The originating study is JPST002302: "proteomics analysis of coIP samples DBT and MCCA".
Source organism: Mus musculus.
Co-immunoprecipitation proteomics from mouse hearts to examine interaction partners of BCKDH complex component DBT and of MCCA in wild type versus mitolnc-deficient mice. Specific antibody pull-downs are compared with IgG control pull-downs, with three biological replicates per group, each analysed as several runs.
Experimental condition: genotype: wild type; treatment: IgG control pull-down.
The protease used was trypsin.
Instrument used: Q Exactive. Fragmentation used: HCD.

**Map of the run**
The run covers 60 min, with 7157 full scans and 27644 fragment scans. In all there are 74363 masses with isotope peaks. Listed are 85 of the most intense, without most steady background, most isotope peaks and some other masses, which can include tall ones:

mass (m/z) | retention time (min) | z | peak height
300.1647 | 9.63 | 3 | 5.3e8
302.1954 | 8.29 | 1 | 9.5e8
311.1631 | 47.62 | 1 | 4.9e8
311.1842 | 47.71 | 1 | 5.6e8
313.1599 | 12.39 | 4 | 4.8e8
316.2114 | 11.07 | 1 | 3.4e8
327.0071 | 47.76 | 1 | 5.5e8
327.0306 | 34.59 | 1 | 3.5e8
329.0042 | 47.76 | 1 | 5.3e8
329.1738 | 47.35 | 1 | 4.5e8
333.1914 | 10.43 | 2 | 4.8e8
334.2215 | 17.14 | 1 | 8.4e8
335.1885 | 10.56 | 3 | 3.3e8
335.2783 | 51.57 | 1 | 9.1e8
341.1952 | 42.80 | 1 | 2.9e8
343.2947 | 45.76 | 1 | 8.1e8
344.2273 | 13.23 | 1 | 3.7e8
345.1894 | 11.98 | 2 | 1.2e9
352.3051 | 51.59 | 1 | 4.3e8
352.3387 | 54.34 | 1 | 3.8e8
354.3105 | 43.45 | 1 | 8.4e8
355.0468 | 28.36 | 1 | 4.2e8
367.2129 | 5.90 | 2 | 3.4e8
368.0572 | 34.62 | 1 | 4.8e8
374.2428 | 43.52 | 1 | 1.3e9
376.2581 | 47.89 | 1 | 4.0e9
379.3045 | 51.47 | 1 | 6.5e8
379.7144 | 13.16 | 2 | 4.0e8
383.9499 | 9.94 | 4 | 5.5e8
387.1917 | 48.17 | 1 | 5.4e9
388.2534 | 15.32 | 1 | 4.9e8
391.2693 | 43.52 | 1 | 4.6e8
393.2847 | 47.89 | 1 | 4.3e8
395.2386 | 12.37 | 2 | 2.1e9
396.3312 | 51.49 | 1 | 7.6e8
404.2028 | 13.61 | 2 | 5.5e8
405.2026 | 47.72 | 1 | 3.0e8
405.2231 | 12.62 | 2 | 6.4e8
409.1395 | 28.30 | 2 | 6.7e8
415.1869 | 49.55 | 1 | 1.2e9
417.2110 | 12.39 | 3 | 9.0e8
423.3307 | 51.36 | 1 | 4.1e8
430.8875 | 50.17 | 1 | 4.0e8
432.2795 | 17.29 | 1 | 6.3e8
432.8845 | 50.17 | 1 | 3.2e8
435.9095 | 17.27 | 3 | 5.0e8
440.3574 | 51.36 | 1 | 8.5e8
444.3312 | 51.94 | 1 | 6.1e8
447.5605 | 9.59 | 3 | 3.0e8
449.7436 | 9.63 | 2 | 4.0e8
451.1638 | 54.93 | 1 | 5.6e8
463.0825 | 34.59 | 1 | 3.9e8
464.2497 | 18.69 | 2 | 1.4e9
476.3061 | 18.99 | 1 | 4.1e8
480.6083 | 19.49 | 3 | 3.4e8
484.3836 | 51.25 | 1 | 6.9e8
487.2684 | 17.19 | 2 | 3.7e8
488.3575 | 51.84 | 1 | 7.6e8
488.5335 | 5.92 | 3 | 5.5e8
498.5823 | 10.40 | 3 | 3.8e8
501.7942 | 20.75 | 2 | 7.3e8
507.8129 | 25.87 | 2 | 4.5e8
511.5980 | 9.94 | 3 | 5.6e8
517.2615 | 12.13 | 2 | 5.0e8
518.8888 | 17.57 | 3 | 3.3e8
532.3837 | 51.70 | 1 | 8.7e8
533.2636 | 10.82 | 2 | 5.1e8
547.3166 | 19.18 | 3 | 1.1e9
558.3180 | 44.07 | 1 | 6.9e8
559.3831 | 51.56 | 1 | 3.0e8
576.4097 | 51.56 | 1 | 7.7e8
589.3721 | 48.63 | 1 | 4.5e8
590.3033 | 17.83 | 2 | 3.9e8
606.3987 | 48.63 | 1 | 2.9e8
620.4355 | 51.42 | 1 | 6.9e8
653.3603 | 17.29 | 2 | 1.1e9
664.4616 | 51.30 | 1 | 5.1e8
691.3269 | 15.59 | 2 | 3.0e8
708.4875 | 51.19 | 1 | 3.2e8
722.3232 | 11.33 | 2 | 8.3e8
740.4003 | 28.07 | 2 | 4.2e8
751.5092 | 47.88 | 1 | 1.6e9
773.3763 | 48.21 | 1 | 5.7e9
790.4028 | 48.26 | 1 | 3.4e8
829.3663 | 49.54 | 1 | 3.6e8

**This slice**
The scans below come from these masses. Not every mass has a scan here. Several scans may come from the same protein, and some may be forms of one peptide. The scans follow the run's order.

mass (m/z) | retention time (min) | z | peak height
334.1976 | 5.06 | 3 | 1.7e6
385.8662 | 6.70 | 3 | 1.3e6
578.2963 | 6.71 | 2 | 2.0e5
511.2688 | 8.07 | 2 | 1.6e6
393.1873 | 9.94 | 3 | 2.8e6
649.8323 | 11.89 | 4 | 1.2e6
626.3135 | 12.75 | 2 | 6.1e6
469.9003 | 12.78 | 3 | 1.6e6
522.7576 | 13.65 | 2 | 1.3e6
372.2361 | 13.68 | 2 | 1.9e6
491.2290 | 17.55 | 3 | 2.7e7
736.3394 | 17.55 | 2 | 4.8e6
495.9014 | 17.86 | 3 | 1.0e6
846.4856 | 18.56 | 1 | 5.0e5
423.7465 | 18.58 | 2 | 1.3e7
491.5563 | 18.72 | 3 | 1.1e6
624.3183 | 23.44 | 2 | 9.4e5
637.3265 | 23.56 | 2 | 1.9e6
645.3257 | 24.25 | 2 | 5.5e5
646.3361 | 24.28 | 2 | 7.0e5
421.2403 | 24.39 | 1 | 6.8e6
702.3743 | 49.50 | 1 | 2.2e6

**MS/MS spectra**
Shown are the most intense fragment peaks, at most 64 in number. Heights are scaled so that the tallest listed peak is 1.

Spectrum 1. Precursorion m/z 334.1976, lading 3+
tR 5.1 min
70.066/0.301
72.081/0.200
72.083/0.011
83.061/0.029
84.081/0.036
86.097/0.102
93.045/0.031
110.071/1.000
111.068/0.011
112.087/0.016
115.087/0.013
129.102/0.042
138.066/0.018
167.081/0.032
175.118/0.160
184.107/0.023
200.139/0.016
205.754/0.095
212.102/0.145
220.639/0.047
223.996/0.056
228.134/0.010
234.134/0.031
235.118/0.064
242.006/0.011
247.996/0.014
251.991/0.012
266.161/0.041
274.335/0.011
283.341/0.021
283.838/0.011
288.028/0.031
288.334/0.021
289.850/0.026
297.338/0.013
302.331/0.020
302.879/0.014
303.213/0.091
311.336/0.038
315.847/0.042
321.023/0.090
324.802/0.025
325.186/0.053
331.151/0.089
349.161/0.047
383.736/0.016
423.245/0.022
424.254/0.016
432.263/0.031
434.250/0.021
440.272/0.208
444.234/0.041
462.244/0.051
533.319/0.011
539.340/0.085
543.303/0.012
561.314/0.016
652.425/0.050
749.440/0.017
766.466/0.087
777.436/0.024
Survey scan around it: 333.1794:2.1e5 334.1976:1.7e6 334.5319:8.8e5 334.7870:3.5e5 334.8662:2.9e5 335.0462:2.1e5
What it could be:
- HPNLVHKR: almost certain, 99%
Protein: Glycogen debranching enzyme (Agl, F8VPN4)
Peak assignments:
  70.066 immonium P
  72.081 immonium V
  84.081 immonium K-NH3
  86.097 immonium L/I
  110.071 immonium H
  112.087 immonium R-NH3
  175.118 y1
  184.107 int PN-CO
  200.139 int NL-CO
  212.102 int PN
  220.639 y3^2+
  228.134 int NL
  235.118 b2
  266.161 int HK
  303.213 y2
  325.186 int PNL
  331.151 b3-H2O
  349.161 b3
  383.736 y6^2+
  423.245 y3-NH3
  424.254 int PNLV
  432.263 y7^2+
  434.250 a4
  440.272 y3
  444.234 b4-H2O
  462.244 b4
  533.319 a5
  539.340 y4
  543.303 b5-H2O
  561.314 b5
  652.425 y5
  749.440 y6-NH3
  766.466 y6

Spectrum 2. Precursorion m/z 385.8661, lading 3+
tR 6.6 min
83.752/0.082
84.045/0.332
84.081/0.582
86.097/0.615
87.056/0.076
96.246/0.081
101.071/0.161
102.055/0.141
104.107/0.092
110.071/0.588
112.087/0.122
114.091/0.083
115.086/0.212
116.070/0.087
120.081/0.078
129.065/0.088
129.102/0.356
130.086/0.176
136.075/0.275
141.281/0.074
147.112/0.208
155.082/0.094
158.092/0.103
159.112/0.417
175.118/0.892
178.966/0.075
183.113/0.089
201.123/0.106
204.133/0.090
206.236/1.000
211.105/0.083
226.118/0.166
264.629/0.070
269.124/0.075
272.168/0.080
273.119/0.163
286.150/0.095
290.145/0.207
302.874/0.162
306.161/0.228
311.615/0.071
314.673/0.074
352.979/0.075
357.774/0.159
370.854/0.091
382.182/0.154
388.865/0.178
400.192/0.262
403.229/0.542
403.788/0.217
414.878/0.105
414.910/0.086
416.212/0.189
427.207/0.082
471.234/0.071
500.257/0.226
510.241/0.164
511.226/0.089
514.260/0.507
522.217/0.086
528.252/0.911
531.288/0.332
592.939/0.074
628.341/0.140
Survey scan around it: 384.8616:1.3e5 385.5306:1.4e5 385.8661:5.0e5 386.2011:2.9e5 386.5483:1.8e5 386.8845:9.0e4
What it could be:
- ERNAGPQIDR: almost certain, 99%
Protein: Glycogen debranching enzyme (Agl, F8VPN4)
Peak assignments:
  84.045 immonium E-H2O
  86.097 immonium L/I
  87.056 immonium N
  101.071 immonium Q
  102.055 a1
  112.087 immonium R-NH3
  129.065 int AG
  155.082 int GP
  158.092 y1-NH3
  175.118 y1
  226.118 int PQ
  264.629 b5^2+
  269.124 b2-NH3
  273.119 y2-NH3
  286.150 b2
  290.145 y2
  306.161 y5-NH3^2+
  314.673 y5^2+
  382.182 b3-H2O
  400.192 b3
  403.229 y3
  427.207 y8-NH3^2+
  471.234 b4
  500.257 a5
  510.241 b5-H2O
  511.226 b5-NH3
  514.260 y4-NH3
  528.252 b5
  531.288 y4
  628.341 y5

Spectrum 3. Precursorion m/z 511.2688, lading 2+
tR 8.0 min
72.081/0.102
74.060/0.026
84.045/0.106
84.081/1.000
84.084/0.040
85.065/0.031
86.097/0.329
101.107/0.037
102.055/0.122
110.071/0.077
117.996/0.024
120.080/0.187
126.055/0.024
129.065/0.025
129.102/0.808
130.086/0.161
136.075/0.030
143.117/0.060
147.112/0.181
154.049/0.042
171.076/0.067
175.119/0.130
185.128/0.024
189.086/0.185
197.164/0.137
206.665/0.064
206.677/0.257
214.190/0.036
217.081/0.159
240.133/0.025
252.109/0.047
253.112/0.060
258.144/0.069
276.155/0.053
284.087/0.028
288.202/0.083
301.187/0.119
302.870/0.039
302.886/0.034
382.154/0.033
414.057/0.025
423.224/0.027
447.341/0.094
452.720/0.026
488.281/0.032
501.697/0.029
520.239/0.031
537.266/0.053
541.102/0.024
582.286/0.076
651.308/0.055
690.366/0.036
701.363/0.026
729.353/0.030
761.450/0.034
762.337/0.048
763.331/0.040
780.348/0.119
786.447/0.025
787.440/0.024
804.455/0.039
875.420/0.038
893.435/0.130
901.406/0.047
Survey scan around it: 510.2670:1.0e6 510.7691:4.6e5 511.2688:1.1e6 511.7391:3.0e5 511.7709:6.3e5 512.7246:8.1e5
What it could be:
- KIQ[+0.9840]NNFEK: highly likely, 95%
Protein: Glycogen debranching enzyme (Agl, F8VPN4)
Peak assignments:
  84.045 immonium E-H2O
  84.081 immonium K-NH3
  86.097 immonium L/I
  101.107 a1
  102.055 immonium E
  120.080 immonium F
  129.102 y1-H2O
  130.086 y1-NH3
  147.112 y1
  214.190 a2
  258.144 y2-H2O
  276.155 y2
  423.224 y3
  520.239 y4-NH3
  537.266 y4
  582.286 b5-NH3
  651.308 y5
  729.353 b6-NH3
  762.337 y6-H2O
  763.331 y6-NH3
  780.348 y6
  875.420 b7
  893.435 y7

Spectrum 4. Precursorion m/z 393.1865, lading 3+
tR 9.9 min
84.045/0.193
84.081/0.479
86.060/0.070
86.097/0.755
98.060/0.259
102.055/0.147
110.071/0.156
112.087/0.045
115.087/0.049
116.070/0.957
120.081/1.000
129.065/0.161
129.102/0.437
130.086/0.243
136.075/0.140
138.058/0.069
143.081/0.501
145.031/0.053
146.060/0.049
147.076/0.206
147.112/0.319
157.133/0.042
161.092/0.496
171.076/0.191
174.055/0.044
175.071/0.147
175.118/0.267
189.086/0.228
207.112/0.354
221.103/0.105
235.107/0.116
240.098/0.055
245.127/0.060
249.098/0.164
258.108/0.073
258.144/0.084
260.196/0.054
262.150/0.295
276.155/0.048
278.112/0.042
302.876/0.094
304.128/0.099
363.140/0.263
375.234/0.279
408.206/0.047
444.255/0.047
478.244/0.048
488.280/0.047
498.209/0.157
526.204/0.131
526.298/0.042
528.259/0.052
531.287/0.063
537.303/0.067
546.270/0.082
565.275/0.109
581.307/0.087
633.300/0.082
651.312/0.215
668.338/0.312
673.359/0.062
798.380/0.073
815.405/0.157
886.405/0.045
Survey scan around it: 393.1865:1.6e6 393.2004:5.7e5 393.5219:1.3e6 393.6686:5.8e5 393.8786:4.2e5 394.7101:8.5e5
What it could be:
- TSSSYSKFDR: less likely, 35%
Protein: Histone-lysine N-methyltransferase SETD2 (Setd2, E9Q5F9), if the peptide is right
Peak assignments:
  84.081 immonium K-NH3
  112.087 immonium R-NH3
  120.081 immonium F
  136.075 immonium Y
  161.092 a2
  171.076 b2-H2O
  175.118 y1
  189.086 b2
  258.108 b3-H2O
  408.206 y6^2+
  526.204 b5
  798.380 y6-NH3
  815.405 y6

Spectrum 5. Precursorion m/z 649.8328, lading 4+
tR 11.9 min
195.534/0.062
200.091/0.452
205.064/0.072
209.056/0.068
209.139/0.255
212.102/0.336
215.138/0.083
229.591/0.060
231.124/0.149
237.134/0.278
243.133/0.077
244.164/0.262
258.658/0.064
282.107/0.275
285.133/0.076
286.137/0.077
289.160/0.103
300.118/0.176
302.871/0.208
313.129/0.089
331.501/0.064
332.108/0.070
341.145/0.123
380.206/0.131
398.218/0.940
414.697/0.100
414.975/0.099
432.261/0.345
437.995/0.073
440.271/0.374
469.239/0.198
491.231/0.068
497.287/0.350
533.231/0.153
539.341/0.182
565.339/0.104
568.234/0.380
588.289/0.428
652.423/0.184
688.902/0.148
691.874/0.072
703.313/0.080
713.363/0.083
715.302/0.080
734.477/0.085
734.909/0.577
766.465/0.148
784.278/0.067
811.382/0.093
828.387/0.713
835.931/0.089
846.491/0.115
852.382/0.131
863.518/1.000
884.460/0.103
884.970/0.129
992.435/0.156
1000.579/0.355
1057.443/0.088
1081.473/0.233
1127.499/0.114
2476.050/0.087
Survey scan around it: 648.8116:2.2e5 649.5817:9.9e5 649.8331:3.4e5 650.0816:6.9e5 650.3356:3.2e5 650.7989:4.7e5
What it could be:
- LFHVSEDPSDPNEKHPNLVHKR selected as M+1: almost certain, 99%
Protein: Glycogen debranching enzyme (Agl, F8VPN4)
Peak assignments:
  209.139 int HV-CO
  212.102 int PN
  237.134 int HV
  282.107 int DPS-H2O
  285.133 int FH
  300.118 int DPS
  332.108 int SED
  341.145 int PNE
  380.206 b3-H2O
  398.218 b3
  414.697 b7^2+
  432.261 y7^2+
  440.271 y3
  469.239 int PNEK
  497.287 b4
  539.341 y4
  652.423 y5
  713.363 b6
  734.909 y12^2+
  766.465 y6
  828.387 b7
  835.931 y14^2+
  846.491 y7-NH3
  863.518 y7
  884.460 y15^2+
  1000.579 y8
  1127.499 b10

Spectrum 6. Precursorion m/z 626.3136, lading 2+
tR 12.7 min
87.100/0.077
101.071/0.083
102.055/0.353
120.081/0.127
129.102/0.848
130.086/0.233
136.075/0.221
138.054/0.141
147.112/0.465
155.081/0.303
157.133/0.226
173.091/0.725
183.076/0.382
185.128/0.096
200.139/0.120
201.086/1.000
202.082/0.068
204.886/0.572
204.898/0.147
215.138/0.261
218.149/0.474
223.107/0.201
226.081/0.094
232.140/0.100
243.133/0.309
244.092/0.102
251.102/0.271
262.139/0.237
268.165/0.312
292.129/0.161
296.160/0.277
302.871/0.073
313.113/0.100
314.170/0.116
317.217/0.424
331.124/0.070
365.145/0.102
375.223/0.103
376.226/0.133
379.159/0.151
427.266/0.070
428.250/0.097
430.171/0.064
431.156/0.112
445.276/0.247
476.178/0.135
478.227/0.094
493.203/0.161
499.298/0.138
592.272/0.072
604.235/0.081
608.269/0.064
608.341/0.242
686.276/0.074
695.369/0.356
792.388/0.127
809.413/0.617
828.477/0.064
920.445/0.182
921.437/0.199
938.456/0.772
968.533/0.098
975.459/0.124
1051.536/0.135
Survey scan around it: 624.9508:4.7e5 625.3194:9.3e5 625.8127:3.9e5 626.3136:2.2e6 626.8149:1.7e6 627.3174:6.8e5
What it could be:
- EAIENSYQVAK: almost certain, 99%
Protein: Carnitine O-palmitoyltransferase 1, muscle isoform (Cpt1b, Q924X2)
Peak assignments:
  101.071 immonium Q
  102.055 a1
  129.102 y1-H2O
  130.086 y1-NH3
  136.075 immonium Y
  147.112 y1
  157.133 int AI-CO
  173.091 a2
  183.076 b2-H2O
  185.128 int AI
  200.139 y2-H2O
  201.086 b2
  202.082 int NS
  215.138 int IE-CO
  218.149 y2
  223.107 int SY-CO
  226.081 int EN-H2O
  243.133 int IE
  244.092 int EN
  251.102 int SY
  292.129 int YQ
  296.160 b3-H2O
  313.113 int ENS-H2O
  314.170 b3
  317.217 y3
  331.124 int ENS
  365.145 int NSY
  379.159 int SYQ
  427.266 y4-H2O
  428.250 y4-NH3
  445.276 y4
  478.227 int SYQV
  493.203 int NSYQ
  608.341 y5
  695.369 y6
  792.388 y7-NH3
  809.413 y7
  920.445 y8-H2O
  921.437 y8-NH3
  938.456 y8
  1051.536 y9

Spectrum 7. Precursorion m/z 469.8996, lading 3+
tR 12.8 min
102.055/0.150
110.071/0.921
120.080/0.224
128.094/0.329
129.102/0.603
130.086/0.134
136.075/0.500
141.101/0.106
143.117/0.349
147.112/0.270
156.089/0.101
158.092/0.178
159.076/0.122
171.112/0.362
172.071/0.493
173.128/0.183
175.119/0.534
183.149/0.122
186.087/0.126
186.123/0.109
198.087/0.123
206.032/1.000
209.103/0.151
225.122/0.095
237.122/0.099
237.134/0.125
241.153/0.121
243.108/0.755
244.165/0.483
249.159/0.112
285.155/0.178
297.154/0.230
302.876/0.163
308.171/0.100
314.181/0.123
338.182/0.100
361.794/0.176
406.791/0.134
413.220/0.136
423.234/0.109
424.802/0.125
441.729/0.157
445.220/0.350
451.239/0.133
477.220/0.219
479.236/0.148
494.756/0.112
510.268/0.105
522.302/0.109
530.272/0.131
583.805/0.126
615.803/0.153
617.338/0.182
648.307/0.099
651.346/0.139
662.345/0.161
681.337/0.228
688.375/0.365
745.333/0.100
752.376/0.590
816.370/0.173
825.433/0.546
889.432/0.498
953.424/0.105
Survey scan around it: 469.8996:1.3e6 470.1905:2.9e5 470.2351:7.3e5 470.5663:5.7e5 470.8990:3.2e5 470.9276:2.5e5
What it could be:
- LGNAVHAM[+15.9949]IM[+15.9949]YR: almost certain, 99%
Protein: Carnitine O-palmitoyltransferase 1, muscle isoform (Cpt1b, Q924X2)
Peak assignments:
  110.071 immonium H
  136.075 immonium Y
  143.117 a2
  158.092 y1-NH3
  171.112 b2
  175.119 y1
  243.108 y3^2+
  285.155 b3
  308.171 int AVH
  338.182 y2
  445.220 y7-CH4SO^2+
  477.220 y7^2+
  681.337 y5-CH4SO
  745.333 y5
  752.376 y6-CH4SO
  816.370 y6
  889.432 y7-CH4SO
  953.424 y7

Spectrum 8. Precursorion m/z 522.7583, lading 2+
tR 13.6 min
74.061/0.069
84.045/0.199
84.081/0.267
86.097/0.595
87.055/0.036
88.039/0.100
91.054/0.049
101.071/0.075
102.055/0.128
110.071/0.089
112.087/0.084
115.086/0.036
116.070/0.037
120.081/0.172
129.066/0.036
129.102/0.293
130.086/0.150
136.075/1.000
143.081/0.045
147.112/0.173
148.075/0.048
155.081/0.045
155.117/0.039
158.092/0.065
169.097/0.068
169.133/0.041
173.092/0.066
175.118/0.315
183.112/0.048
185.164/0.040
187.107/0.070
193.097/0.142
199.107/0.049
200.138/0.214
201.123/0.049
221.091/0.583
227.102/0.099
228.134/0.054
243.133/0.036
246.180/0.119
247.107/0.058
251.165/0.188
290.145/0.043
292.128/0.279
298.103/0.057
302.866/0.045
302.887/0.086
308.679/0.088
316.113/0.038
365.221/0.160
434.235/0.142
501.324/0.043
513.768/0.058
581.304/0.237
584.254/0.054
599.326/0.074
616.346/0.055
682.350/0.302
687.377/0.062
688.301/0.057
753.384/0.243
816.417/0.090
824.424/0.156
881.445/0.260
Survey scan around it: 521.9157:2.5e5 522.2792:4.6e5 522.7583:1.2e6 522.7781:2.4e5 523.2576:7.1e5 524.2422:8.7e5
What it could be:
- YGAATFTSAR: almost certain, 99%
Protein: Alpha-2-macroglobulin (A2M, Q7SIH1, Bos taurus), a common contaminant
Peak assignments:
  74.061 immonium T
  101.071 int GA-CO
  112.087 immonium R-NH3
  115.086 int AA-CO
  120.081 immonium F
  129.066 int GA
  136.075 immonium Y
  143.081 int AA
  155.081 int AT-H2O
  158.092 y1-NH3
  173.092 int AT
  175.118 y1
  193.097 a2
  221.091 b2
  292.128 b3
  434.235 y4
  581.304 y5
  682.350 y6
  753.384 y7
  824.424 y8
  881.445 y9

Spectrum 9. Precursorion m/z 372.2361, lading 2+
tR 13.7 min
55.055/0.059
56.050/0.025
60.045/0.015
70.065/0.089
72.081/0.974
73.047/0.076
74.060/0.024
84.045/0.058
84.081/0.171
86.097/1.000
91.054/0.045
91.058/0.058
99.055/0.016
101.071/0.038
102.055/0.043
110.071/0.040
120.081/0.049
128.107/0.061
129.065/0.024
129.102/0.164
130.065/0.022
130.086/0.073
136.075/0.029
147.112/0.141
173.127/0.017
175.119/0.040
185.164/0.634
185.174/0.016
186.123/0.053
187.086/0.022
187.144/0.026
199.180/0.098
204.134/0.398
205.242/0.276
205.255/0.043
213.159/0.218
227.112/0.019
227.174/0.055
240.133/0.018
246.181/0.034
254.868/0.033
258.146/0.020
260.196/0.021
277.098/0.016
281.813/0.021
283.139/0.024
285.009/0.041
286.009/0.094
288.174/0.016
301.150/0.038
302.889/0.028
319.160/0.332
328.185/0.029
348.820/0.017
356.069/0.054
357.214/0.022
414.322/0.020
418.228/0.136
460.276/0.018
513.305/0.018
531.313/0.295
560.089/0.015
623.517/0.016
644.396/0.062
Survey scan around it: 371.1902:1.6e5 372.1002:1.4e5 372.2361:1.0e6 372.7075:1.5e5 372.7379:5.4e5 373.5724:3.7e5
What it could be:
- VLLVDGK: highly likely, 95%
Protein: Alpha-2-macroglobulin (A2M, Q7SIH1, Bos taurus), a common contaminant
Peak assignments:
  72.081 immonium V
  84.081 immonium K-NH3
  86.097 immonium L/I
  129.102 y1-H2O
  130.086 y1-NH3
  147.112 y1
  185.164 a2
  186.123 y2-H2O
  199.180 int LL-CO
  204.134 y2
  213.159 b2
  227.174 int LL
  301.150 y3-H2O
  319.160 y3
  328.185 int LVD
  418.228 y4
  513.305 y5-H2O
  531.313 y5
  644.396 y6

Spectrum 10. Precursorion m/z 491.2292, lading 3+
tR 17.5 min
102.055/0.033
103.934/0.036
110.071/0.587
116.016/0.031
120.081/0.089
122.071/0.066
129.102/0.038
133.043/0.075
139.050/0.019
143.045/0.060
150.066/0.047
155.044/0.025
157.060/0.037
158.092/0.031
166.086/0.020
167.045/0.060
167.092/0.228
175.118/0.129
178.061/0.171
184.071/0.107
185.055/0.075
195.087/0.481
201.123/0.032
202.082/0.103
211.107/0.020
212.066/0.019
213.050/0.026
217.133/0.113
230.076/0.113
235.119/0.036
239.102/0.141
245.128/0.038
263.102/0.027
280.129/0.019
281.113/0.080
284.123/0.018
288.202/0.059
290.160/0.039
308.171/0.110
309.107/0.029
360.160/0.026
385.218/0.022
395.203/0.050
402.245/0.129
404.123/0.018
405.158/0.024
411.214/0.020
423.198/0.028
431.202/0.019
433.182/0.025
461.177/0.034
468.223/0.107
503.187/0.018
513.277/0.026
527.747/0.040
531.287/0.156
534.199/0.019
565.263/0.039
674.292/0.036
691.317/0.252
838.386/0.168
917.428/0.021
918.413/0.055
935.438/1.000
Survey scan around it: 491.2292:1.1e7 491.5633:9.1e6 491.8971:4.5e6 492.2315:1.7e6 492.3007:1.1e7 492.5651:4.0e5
What it could be:
- NDLGHPFC[+57.0215]ENLR: almost certain, 99%
Protein: Glycogen debranching enzyme (Agl, F8VPN4)
Peak assignments:
  102.055 immonium E
  110.071 immonium H
  120.081 immonium F
  133.043 immonium C(cam)
  158.092 y1-NH3
  167.092 int GH-CO
  175.118 y1
  195.087 int GH
  202.082 a2
  212.066 b2-H2O
  213.050 b2-NH3
  217.133 int PF-CO
  230.076 b2
  235.119 int HP
  245.128 int PF
  288.202 y2
  308.171 int LGH
  385.218 y3-NH3
  402.245 y3
  404.123 int C[+57.0215]EN
  405.158 int PFC[+57.0215]
  423.198 int DLGH
  468.223 y7^2+
  513.277 y4-H2O
  527.747 y8-H2O^2+
  531.287 y4
  534.199 int PFC[+57.0215]E
  565.263 y9^2+
  674.292 y5-NH3
  691.317 y5
  838.386 y6
  917.428 y7-H2O
  918.413 y7-NH3
  935.438 y7

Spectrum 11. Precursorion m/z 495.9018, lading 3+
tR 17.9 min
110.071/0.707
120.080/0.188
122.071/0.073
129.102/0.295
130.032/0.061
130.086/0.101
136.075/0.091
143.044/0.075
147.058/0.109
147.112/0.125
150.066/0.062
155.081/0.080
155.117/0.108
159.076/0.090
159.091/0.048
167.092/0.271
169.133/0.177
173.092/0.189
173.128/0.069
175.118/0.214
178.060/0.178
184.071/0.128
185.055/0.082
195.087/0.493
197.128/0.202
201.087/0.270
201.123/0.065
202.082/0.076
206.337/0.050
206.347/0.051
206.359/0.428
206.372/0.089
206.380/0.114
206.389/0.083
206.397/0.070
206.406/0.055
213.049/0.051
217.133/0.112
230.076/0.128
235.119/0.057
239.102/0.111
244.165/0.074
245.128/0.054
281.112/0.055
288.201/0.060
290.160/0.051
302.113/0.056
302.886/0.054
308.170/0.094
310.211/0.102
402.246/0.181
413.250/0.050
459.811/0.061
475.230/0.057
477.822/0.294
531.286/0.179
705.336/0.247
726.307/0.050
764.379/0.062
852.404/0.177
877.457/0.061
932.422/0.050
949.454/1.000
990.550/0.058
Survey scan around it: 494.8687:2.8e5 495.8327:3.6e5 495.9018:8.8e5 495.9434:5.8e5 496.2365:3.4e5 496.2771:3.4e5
Compared with scan 10, this peptide measures about 14.02 Da heavier. Recurring here: scan 10's b2, y1, y2, y3 and y4. Moved by the same mass, divided by the ion's charge: that scan's y5 to 705.336, y6 to 852.404, y7 to 949.454, y7^2+ to 475.230.
What it could be:
- NDLGHPFC[+71.0371]ENLR: more likely than not, 75%
Protein: Glycogen debranching enzyme (Agl, F8VPN4), if the peptide is right
Peak assignments:
  110.071 immonium H
  120.080 immonium F
  175.118 y1
  202.082 a2
  213.049 b2-NH3
  230.076 b2
  288.201 y2
  308.170 int LGH
  402.246 y3
  475.230 y7^2+
  531.286 y4
  705.336 y5
  852.404 y6
  932.422 y7-NH3
  949.454 y7

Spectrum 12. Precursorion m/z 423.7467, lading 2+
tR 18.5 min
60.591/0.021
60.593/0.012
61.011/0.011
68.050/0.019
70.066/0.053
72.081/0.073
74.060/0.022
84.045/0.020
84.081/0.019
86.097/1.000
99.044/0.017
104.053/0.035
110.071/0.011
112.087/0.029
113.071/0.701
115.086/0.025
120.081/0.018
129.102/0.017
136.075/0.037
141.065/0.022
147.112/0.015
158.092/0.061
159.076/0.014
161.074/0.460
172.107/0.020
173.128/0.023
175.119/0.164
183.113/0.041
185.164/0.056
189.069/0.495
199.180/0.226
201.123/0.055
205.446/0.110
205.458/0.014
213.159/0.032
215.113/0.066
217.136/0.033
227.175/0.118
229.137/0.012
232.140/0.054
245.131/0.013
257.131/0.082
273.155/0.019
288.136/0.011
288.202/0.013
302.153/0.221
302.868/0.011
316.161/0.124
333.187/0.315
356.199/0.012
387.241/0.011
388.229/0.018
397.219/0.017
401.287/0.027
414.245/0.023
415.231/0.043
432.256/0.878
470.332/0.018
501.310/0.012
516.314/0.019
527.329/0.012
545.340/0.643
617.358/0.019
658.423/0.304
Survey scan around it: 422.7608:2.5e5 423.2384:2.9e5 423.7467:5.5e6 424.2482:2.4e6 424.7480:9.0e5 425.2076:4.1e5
What it could be:
- GMLLVTGR: almost certain, 99%
Protein: Glycogen debranching enzyme (Agl, F8VPN4)
Peak assignments:
  72.081 immonium V
  74.060 immonium T
  86.097 immonium L/I
  104.053 immonium M
  112.087 immonium R-NH3
  141.065 int TG-H2O
  158.092 y1-NH3
  159.076 int TG
  161.074 a2
  173.128 int VT-CO
  175.119 y1
  183.113 int VT-H2O
  185.164 int LV-CO
  189.069 b2
  199.180 int LL-CO
  201.123 int VT
  213.159 int LV
  215.113 y2-NH3
  217.136 int ML-CO
  227.175 int LL
  232.140 y2
  245.131 int ML
  302.153 b3
  316.161 y3-NH3
  333.187 y3
  414.245 y4-H2O
  432.256 y4
  527.329 y5-H2O
  545.340 y5
  658.423 y6

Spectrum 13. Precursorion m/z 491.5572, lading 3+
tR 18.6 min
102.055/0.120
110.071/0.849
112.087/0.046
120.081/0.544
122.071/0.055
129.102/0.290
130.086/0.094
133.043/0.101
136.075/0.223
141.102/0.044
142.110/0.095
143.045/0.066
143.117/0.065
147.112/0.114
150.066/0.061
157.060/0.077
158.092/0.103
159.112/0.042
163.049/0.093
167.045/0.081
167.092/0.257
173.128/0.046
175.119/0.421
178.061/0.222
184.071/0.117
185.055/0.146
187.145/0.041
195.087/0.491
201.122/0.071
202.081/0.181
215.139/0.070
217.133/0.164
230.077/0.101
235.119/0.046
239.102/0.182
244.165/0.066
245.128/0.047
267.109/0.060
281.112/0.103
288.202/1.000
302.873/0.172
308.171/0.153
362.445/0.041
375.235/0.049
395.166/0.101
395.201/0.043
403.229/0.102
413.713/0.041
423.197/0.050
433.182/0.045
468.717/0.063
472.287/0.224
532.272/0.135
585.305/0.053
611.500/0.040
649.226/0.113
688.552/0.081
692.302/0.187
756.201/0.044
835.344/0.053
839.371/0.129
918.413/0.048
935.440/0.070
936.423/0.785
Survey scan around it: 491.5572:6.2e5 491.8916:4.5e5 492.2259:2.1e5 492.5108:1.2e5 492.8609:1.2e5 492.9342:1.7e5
Against scan 10, this peptide measures about 0.98 Da heavier. The peaks in common include scan 10's b2, y1 and y2. Shifted by that mass: scan 10's y3 to 403.229, y4 to 532.272, y5 to 692.302, y6 to 839.371, y7 to 936.423.
What it could be:
- NDLGHPFC[+57.0215]EN[+0.9840]LR: almost certain, 99%
Protein: Glycogen debranching enzyme (Agl, F8VPN4)
Peak assignments:
  102.055 immonium E
  110.071 immonium H
  112.087 immonium R-NH3
  120.081 immonium F
  133.043 immonium C(cam)
  158.092 y1-NH3
  167.092 int GH-CO
  175.119 y1
  195.087 int GH
  202.081 a2
  217.133 int PF-CO
  230.077 b2
  235.119 int HP
  245.128 int PF
  288.202 y2
  308.171 int LGH
  403.229 y3
  423.197 int DLGH
  468.717 y7^2+
  532.272 y4
  649.226 int PFC[+57.0215]EN[+0.9840]
  692.302 y5
  839.371 y6
  918.413 y7-H2O
  936.423 y7

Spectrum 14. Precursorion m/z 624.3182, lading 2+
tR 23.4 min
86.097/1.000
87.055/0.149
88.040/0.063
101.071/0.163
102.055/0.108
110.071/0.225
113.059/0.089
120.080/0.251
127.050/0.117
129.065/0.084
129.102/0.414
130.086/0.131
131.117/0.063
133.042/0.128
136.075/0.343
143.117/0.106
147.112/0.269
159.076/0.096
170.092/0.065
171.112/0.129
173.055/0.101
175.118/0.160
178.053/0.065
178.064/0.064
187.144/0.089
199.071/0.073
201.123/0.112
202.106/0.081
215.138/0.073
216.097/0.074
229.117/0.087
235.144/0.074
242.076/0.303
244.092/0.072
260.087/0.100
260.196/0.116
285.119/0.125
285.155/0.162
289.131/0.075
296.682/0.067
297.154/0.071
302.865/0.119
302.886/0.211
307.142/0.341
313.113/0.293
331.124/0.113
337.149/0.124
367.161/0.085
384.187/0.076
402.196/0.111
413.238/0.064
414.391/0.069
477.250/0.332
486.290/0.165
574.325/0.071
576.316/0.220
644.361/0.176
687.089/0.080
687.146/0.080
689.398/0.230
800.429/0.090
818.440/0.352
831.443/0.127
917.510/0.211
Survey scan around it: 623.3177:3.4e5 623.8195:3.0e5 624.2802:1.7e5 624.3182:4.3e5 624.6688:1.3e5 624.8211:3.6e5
What it could be:
- DGSAVEIVGLC[+57.0215]K: almost certain, 99%
Protein: Glycogen debranching enzyme (Agl, F8VPN4)
Peak assignments:
  86.097 immonium L/I
  88.040 a1
  102.055 immonium E
  129.102 y1-H2O
  130.086 y1-NH3
  133.042 immonium C(cam)
  143.117 int AV-CO
  147.112 y1
  159.076 int SA
  171.112 int AV
  173.055 b2
  201.123 int VE-CO
  216.097 int GSA
  229.117 int VE
  242.076 b3-H2O
  260.087 b3
  289.131 y2-H2O
  307.142 y2
  313.113 b4-H2O
  331.124 b4
  413.238 int AVEI
  477.250 y4
  576.316 y5
  689.398 y6
  800.429 y7-H2O
  818.440 y7
  917.510 y8

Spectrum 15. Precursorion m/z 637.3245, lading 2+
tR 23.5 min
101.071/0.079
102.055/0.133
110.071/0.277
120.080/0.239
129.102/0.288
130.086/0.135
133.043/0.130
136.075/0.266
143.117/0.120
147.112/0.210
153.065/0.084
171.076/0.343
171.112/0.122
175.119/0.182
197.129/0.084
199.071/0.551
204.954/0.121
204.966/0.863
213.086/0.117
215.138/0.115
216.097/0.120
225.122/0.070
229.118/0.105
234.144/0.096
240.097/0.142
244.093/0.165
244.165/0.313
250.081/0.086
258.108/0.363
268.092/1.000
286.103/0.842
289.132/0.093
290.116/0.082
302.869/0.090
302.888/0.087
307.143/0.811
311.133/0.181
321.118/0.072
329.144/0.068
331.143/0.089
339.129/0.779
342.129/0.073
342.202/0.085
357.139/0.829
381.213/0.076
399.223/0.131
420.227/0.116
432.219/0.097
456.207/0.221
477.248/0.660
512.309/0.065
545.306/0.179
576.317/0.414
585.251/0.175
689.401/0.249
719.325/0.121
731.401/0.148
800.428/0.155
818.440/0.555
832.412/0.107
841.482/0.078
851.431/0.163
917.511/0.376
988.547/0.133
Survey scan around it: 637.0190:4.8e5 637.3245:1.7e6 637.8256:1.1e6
Compared with scan 14, this peptide measures about 26.01 Da heavier. Recurring here: scan 14's y1, y2, y4, y5, y6, y7 and y8. Moved by the same mass: scan 14's b2 to 199.071, b3 to 286.103, b4 to 357.139.
What it could be:
- [+26.0157]-DGSAVEIVGLC[+57.0215]K: highly likely, 90%
Protein: Glycogen debranching enzyme (Agl, F8VPN4)
Peak assignments:
  102.055 immonium E
  129.102 y1-H2O
  130.086 y1-NH3
  133.043 immonium C(cam)
  143.117 int AV-CO
  147.112 y1
  171.076 a2
  171.112 int AV
  199.071 b2
  216.097 int GSA
  229.118 int VE
  258.108 a3
  268.092 b3-H2O
  286.103 b3
  289.132 y2-H2O
  290.116 y2-NH3
  307.143 y2
  329.144 a4
  331.143 int GLC[+57.0215]
  339.129 b4-H2O
  342.202 int VEI
  357.139 b4
  399.223 int EIVG
  420.227 y3
  456.207 b5
  477.248 y4
  576.317 y5
  585.251 b6
  689.401 y6
  800.428 y7-H2O
  818.440 y7
  917.511 y8
  988.547 y9

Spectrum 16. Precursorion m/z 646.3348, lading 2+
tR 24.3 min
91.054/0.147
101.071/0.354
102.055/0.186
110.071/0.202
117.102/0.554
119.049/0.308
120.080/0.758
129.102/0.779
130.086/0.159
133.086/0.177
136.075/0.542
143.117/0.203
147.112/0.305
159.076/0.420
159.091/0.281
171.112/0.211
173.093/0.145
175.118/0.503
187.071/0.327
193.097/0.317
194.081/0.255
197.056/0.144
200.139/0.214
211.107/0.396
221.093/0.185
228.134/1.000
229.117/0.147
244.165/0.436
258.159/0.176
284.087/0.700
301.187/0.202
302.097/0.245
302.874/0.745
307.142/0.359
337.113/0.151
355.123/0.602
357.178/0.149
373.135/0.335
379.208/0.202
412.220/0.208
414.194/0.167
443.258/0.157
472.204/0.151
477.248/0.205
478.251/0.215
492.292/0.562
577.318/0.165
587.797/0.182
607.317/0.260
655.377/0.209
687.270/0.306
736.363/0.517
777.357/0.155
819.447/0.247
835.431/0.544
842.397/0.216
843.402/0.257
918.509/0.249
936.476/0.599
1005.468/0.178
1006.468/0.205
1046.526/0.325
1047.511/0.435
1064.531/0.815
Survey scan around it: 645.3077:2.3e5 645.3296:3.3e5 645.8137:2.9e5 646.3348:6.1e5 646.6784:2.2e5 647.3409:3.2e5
What it could be:
- VQQTVQ[+0.9840]DLFGR: almost certain, 99%
Protein: Stress-70 protein, mitochondrial (Hspa9, P38647)
Peak assignments:
  101.071 immonium Q
  120.080 immonium F
  175.118 y1
  200.139 a2
  211.107 b2-NH3
  228.134 b2
  379.208 y3
  492.292 y4
  587.797 y10-H2O^2+
  607.317 y5
  736.363 y6
  835.431 y7
  936.476 y8
  1046.526 y9-H2O
  1047.511 y9-NH3
  1064.531 y9

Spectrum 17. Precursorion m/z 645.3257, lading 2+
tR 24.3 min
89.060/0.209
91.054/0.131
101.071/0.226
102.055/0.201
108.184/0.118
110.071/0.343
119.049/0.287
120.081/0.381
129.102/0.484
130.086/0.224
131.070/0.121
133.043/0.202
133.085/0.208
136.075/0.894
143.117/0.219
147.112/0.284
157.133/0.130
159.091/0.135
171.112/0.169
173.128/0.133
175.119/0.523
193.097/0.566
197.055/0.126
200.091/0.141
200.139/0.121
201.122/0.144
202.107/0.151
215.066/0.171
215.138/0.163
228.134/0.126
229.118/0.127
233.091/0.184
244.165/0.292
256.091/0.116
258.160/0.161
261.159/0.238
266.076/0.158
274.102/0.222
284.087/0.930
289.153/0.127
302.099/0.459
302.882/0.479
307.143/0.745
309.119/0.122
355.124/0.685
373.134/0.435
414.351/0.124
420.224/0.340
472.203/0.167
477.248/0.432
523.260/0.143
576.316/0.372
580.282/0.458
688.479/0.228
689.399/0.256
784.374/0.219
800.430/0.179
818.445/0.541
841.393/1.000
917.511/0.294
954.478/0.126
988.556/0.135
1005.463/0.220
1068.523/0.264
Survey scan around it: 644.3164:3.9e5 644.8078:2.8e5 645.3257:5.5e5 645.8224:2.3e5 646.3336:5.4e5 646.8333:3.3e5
Relative to scan 14, the neutral mass is about 42.01 Da heavier. Shared peaks include scan 14's y1, y2, y4, y5, y6, y7 and y8. Moved by the same mass: that scan's b2 to 215.066, b3 to 302.099, b4 to 373.134.
What it could be:
- [+42.0106]-DGSAVEIVGLC[+57.0215]K: highly likely, 90%
Protein: Glycogen debranching enzyme (Agl, F8VPN4)
Peak assignments:
  102.055 immonium E
  129.102 y1-H2O
  130.086 y1-NH3
  133.043 immonium C(cam)
  147.112 y1
  197.055 b2-H2O
  215.066 b2
  274.102 a3
  284.087 b3-H2O
  302.099 b3
  307.143 y2
  355.124 b4-H2O
  373.134 b4
  420.224 y3
  472.203 b5
  477.248 y4
  576.316 y5
  689.399 y6
  800.430 y7-H2O
  818.445 y7
  917.511 y8
  988.556 y9

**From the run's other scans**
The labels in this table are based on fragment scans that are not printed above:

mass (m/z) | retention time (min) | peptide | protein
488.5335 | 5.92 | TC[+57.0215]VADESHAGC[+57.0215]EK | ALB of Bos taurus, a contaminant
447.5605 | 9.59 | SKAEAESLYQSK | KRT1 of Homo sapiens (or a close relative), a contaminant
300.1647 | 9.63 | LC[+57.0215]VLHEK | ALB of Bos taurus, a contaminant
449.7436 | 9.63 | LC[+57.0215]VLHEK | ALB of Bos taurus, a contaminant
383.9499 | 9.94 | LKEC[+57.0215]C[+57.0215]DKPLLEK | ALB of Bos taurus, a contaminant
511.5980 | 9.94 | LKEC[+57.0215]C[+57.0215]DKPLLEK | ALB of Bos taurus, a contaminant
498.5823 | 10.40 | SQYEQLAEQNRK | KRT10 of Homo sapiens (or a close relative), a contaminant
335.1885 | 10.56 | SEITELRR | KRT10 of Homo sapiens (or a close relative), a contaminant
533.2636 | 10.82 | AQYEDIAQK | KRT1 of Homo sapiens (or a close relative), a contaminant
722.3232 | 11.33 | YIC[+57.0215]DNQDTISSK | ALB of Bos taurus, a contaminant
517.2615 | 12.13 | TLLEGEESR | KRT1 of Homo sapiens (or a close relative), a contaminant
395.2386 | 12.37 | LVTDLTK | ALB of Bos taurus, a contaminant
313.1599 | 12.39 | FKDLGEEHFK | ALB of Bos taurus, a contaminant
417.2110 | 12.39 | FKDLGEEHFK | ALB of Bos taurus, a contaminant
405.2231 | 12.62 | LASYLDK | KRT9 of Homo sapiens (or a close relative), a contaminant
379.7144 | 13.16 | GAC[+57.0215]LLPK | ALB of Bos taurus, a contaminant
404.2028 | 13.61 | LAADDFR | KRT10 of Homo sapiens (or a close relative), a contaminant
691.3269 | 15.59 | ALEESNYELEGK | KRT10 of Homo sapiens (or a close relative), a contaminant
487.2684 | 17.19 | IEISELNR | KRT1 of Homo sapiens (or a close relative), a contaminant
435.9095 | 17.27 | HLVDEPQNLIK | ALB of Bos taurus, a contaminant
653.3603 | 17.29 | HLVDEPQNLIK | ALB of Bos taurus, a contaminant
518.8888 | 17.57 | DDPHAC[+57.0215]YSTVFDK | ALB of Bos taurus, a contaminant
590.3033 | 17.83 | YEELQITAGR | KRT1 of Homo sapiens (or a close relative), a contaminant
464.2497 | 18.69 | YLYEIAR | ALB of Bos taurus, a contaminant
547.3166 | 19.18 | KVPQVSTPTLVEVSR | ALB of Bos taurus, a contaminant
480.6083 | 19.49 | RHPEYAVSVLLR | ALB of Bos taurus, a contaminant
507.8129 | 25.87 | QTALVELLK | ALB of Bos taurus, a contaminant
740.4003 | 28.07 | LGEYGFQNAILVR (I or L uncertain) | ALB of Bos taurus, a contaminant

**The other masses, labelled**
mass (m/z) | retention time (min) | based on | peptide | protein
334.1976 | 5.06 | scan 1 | HPNLVHKR | Agl
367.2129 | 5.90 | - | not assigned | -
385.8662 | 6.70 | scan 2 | ERNAGPQIDR | Agl
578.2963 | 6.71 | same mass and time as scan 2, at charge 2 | ERNAGPQIDR | Agl
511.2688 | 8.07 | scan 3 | KIQ[+0.9840]NNFEK | Agl
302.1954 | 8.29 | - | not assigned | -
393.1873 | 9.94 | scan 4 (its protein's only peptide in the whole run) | TSSSYSKFDR (only a guess) | Setd2, if the peptide is right (rests on one peptide)
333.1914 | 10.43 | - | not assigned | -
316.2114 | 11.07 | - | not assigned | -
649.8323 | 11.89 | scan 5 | LFHVSEDPSDPNEKHPNLVHKR selected as M+1 | Agl
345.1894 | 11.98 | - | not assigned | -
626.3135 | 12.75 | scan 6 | EAIENSYQVAK | Cpt1b
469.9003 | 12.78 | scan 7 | LGNAVHAM[+15.9949]IM[+15.9949]YR | Cpt1b
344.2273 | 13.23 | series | probably a PEG-type polymer or detergent, in a series 44.026 Da apart in neutral mass | -
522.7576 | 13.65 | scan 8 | YGAATFTSAR | A2M of Bos taurus, a contaminant
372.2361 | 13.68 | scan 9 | VLLVDGK | A2M of Bos taurus, a contaminant
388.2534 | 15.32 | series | probably a PEG-type polymer or detergent, in a series 44.026 Da apart in neutral mass | -
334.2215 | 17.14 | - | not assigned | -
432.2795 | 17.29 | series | probably a PEG-type polymer or detergent, in a series 44.026 Da apart in neutral mass | -
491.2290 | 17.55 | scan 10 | NDLGHPFC[+57.0215]ENLR | Agl
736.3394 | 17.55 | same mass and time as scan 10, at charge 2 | NDLGHPFC[+57.0215]ENLR | Agl
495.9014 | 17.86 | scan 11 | NDLGHPFC[+71.0371]ENLR (uncertain) | Agl, if the peptide is right
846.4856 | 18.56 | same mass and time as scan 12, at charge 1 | GMLLVTGR | Agl
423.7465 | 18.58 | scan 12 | GMLLVTGR | Agl
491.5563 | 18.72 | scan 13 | NDLGHPFC[+57.0215]EN[+0.9840]LR | Agl
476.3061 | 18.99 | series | probably a PEG-type polymer or detergent, in a series 44.026 Da apart in neutral mass | -
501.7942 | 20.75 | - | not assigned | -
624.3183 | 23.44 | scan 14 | DGSAVEIVGLC[+57.0215]K | Agl
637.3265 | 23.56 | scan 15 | [+26.0157]-DGSAVEIVGLC[+57.0215]K | Agl
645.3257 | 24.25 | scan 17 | [+42.0106]-DGSAVEIVGLC[+57.0215]K | Agl
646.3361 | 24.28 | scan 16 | VQQTVQ[+0.9840]DLFGR | Hspa9
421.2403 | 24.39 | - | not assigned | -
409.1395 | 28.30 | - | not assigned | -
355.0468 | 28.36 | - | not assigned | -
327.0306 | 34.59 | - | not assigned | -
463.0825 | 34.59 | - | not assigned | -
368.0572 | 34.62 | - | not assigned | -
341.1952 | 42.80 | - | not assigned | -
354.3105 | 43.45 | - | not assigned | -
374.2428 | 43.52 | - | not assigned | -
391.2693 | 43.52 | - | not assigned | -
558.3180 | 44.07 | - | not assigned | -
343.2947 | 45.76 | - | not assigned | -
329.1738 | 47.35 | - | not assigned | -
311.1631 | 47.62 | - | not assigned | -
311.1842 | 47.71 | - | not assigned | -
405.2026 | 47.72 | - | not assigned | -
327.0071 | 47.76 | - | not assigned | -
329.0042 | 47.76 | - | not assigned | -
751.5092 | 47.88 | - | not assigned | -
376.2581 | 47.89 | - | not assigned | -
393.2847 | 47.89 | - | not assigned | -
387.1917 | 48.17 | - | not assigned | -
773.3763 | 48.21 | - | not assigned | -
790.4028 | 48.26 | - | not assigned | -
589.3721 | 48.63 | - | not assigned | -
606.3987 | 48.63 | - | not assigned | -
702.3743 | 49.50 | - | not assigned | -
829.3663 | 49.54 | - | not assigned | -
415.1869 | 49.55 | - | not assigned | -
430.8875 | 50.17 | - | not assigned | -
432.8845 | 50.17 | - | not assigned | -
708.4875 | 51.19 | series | probably a PEG-type polymer or detergent, in a series 44.026 Da apart in neutral mass | -
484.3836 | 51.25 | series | probably a PEG-type polymer or detergent, in a series 44.026 Da apart in neutral mass | -
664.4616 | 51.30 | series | probably a PEG-type polymer or detergent, in a series 44.026 Da apart in neutral mass | -
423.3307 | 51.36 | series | probably a PEG-type polymer or detergent, in a series 44.026 Da apart in neutral mass | -
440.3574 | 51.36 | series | probably a PEG-type polymer or detergent, in a series 44.026 Da apart in neutral mass | -
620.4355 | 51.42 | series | probably a PEG-type polymer or detergent, in a series 44.026 Da apart in neutral mass | -
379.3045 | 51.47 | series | probably a PEG-type polymer or detergent, in a series 44.026 Da apart in neutral mass | -
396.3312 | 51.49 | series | probably a PEG-type polymer or detergent, in a series 44.026 Da apart in neutral mass | -
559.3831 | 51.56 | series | probably a PEG-type polymer or detergent, in a series 44.026 Da apart in neutral mass | -
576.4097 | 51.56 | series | probably a PEG-type polymer or detergent, in a series 44.026 Da apart in neutral mass | -
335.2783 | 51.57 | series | probably a PEG-type polymer or detergent, in a series 44.026 Da apart in neutral mass | -
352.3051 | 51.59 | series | probably a PEG-type polymer or detergent, in a series 44.026 Da apart in neutral mass | -
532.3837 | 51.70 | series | probably a PEG-type polymer or detergent, in a series 44.026 Da apart in neutral mass | -
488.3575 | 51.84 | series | probably a PEG-type polymer or detergent, in a series 44.026 Da apart in neutral mass | -
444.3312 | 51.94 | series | probably a PEG-type polymer or detergent, in a series 44.026 Da apart in neutral mass | -
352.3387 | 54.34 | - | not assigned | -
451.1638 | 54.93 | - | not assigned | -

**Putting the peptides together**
- Scans 1, 2, 3, 5, 10, 12, 13, 14, 15 and 17: 7 peptides of Glycogen debranching enzyme (Agl, F8VPN4). These scans cover residues 950-961, 1109-1116, 1219-1228, 1280-1291 and 1330-1359 of its 1532 residues. Scan 11 may belong here too.
- Scans 6 and 7: 2 peptides of Carnitine O-palmitoyltransferase 1, muscle isoform (Cpt1b, Q924X2). These scans cover residues 274-285 and 528-538 of its 772 residues.
- Scans 8 and 9: 2 peptides of Alpha-2-macroglobulin (A2M, Q7SIH1, Bos taurus), a common contaminant. These scans cover residues 369-375 and 1301-1310 of its 1510 residues.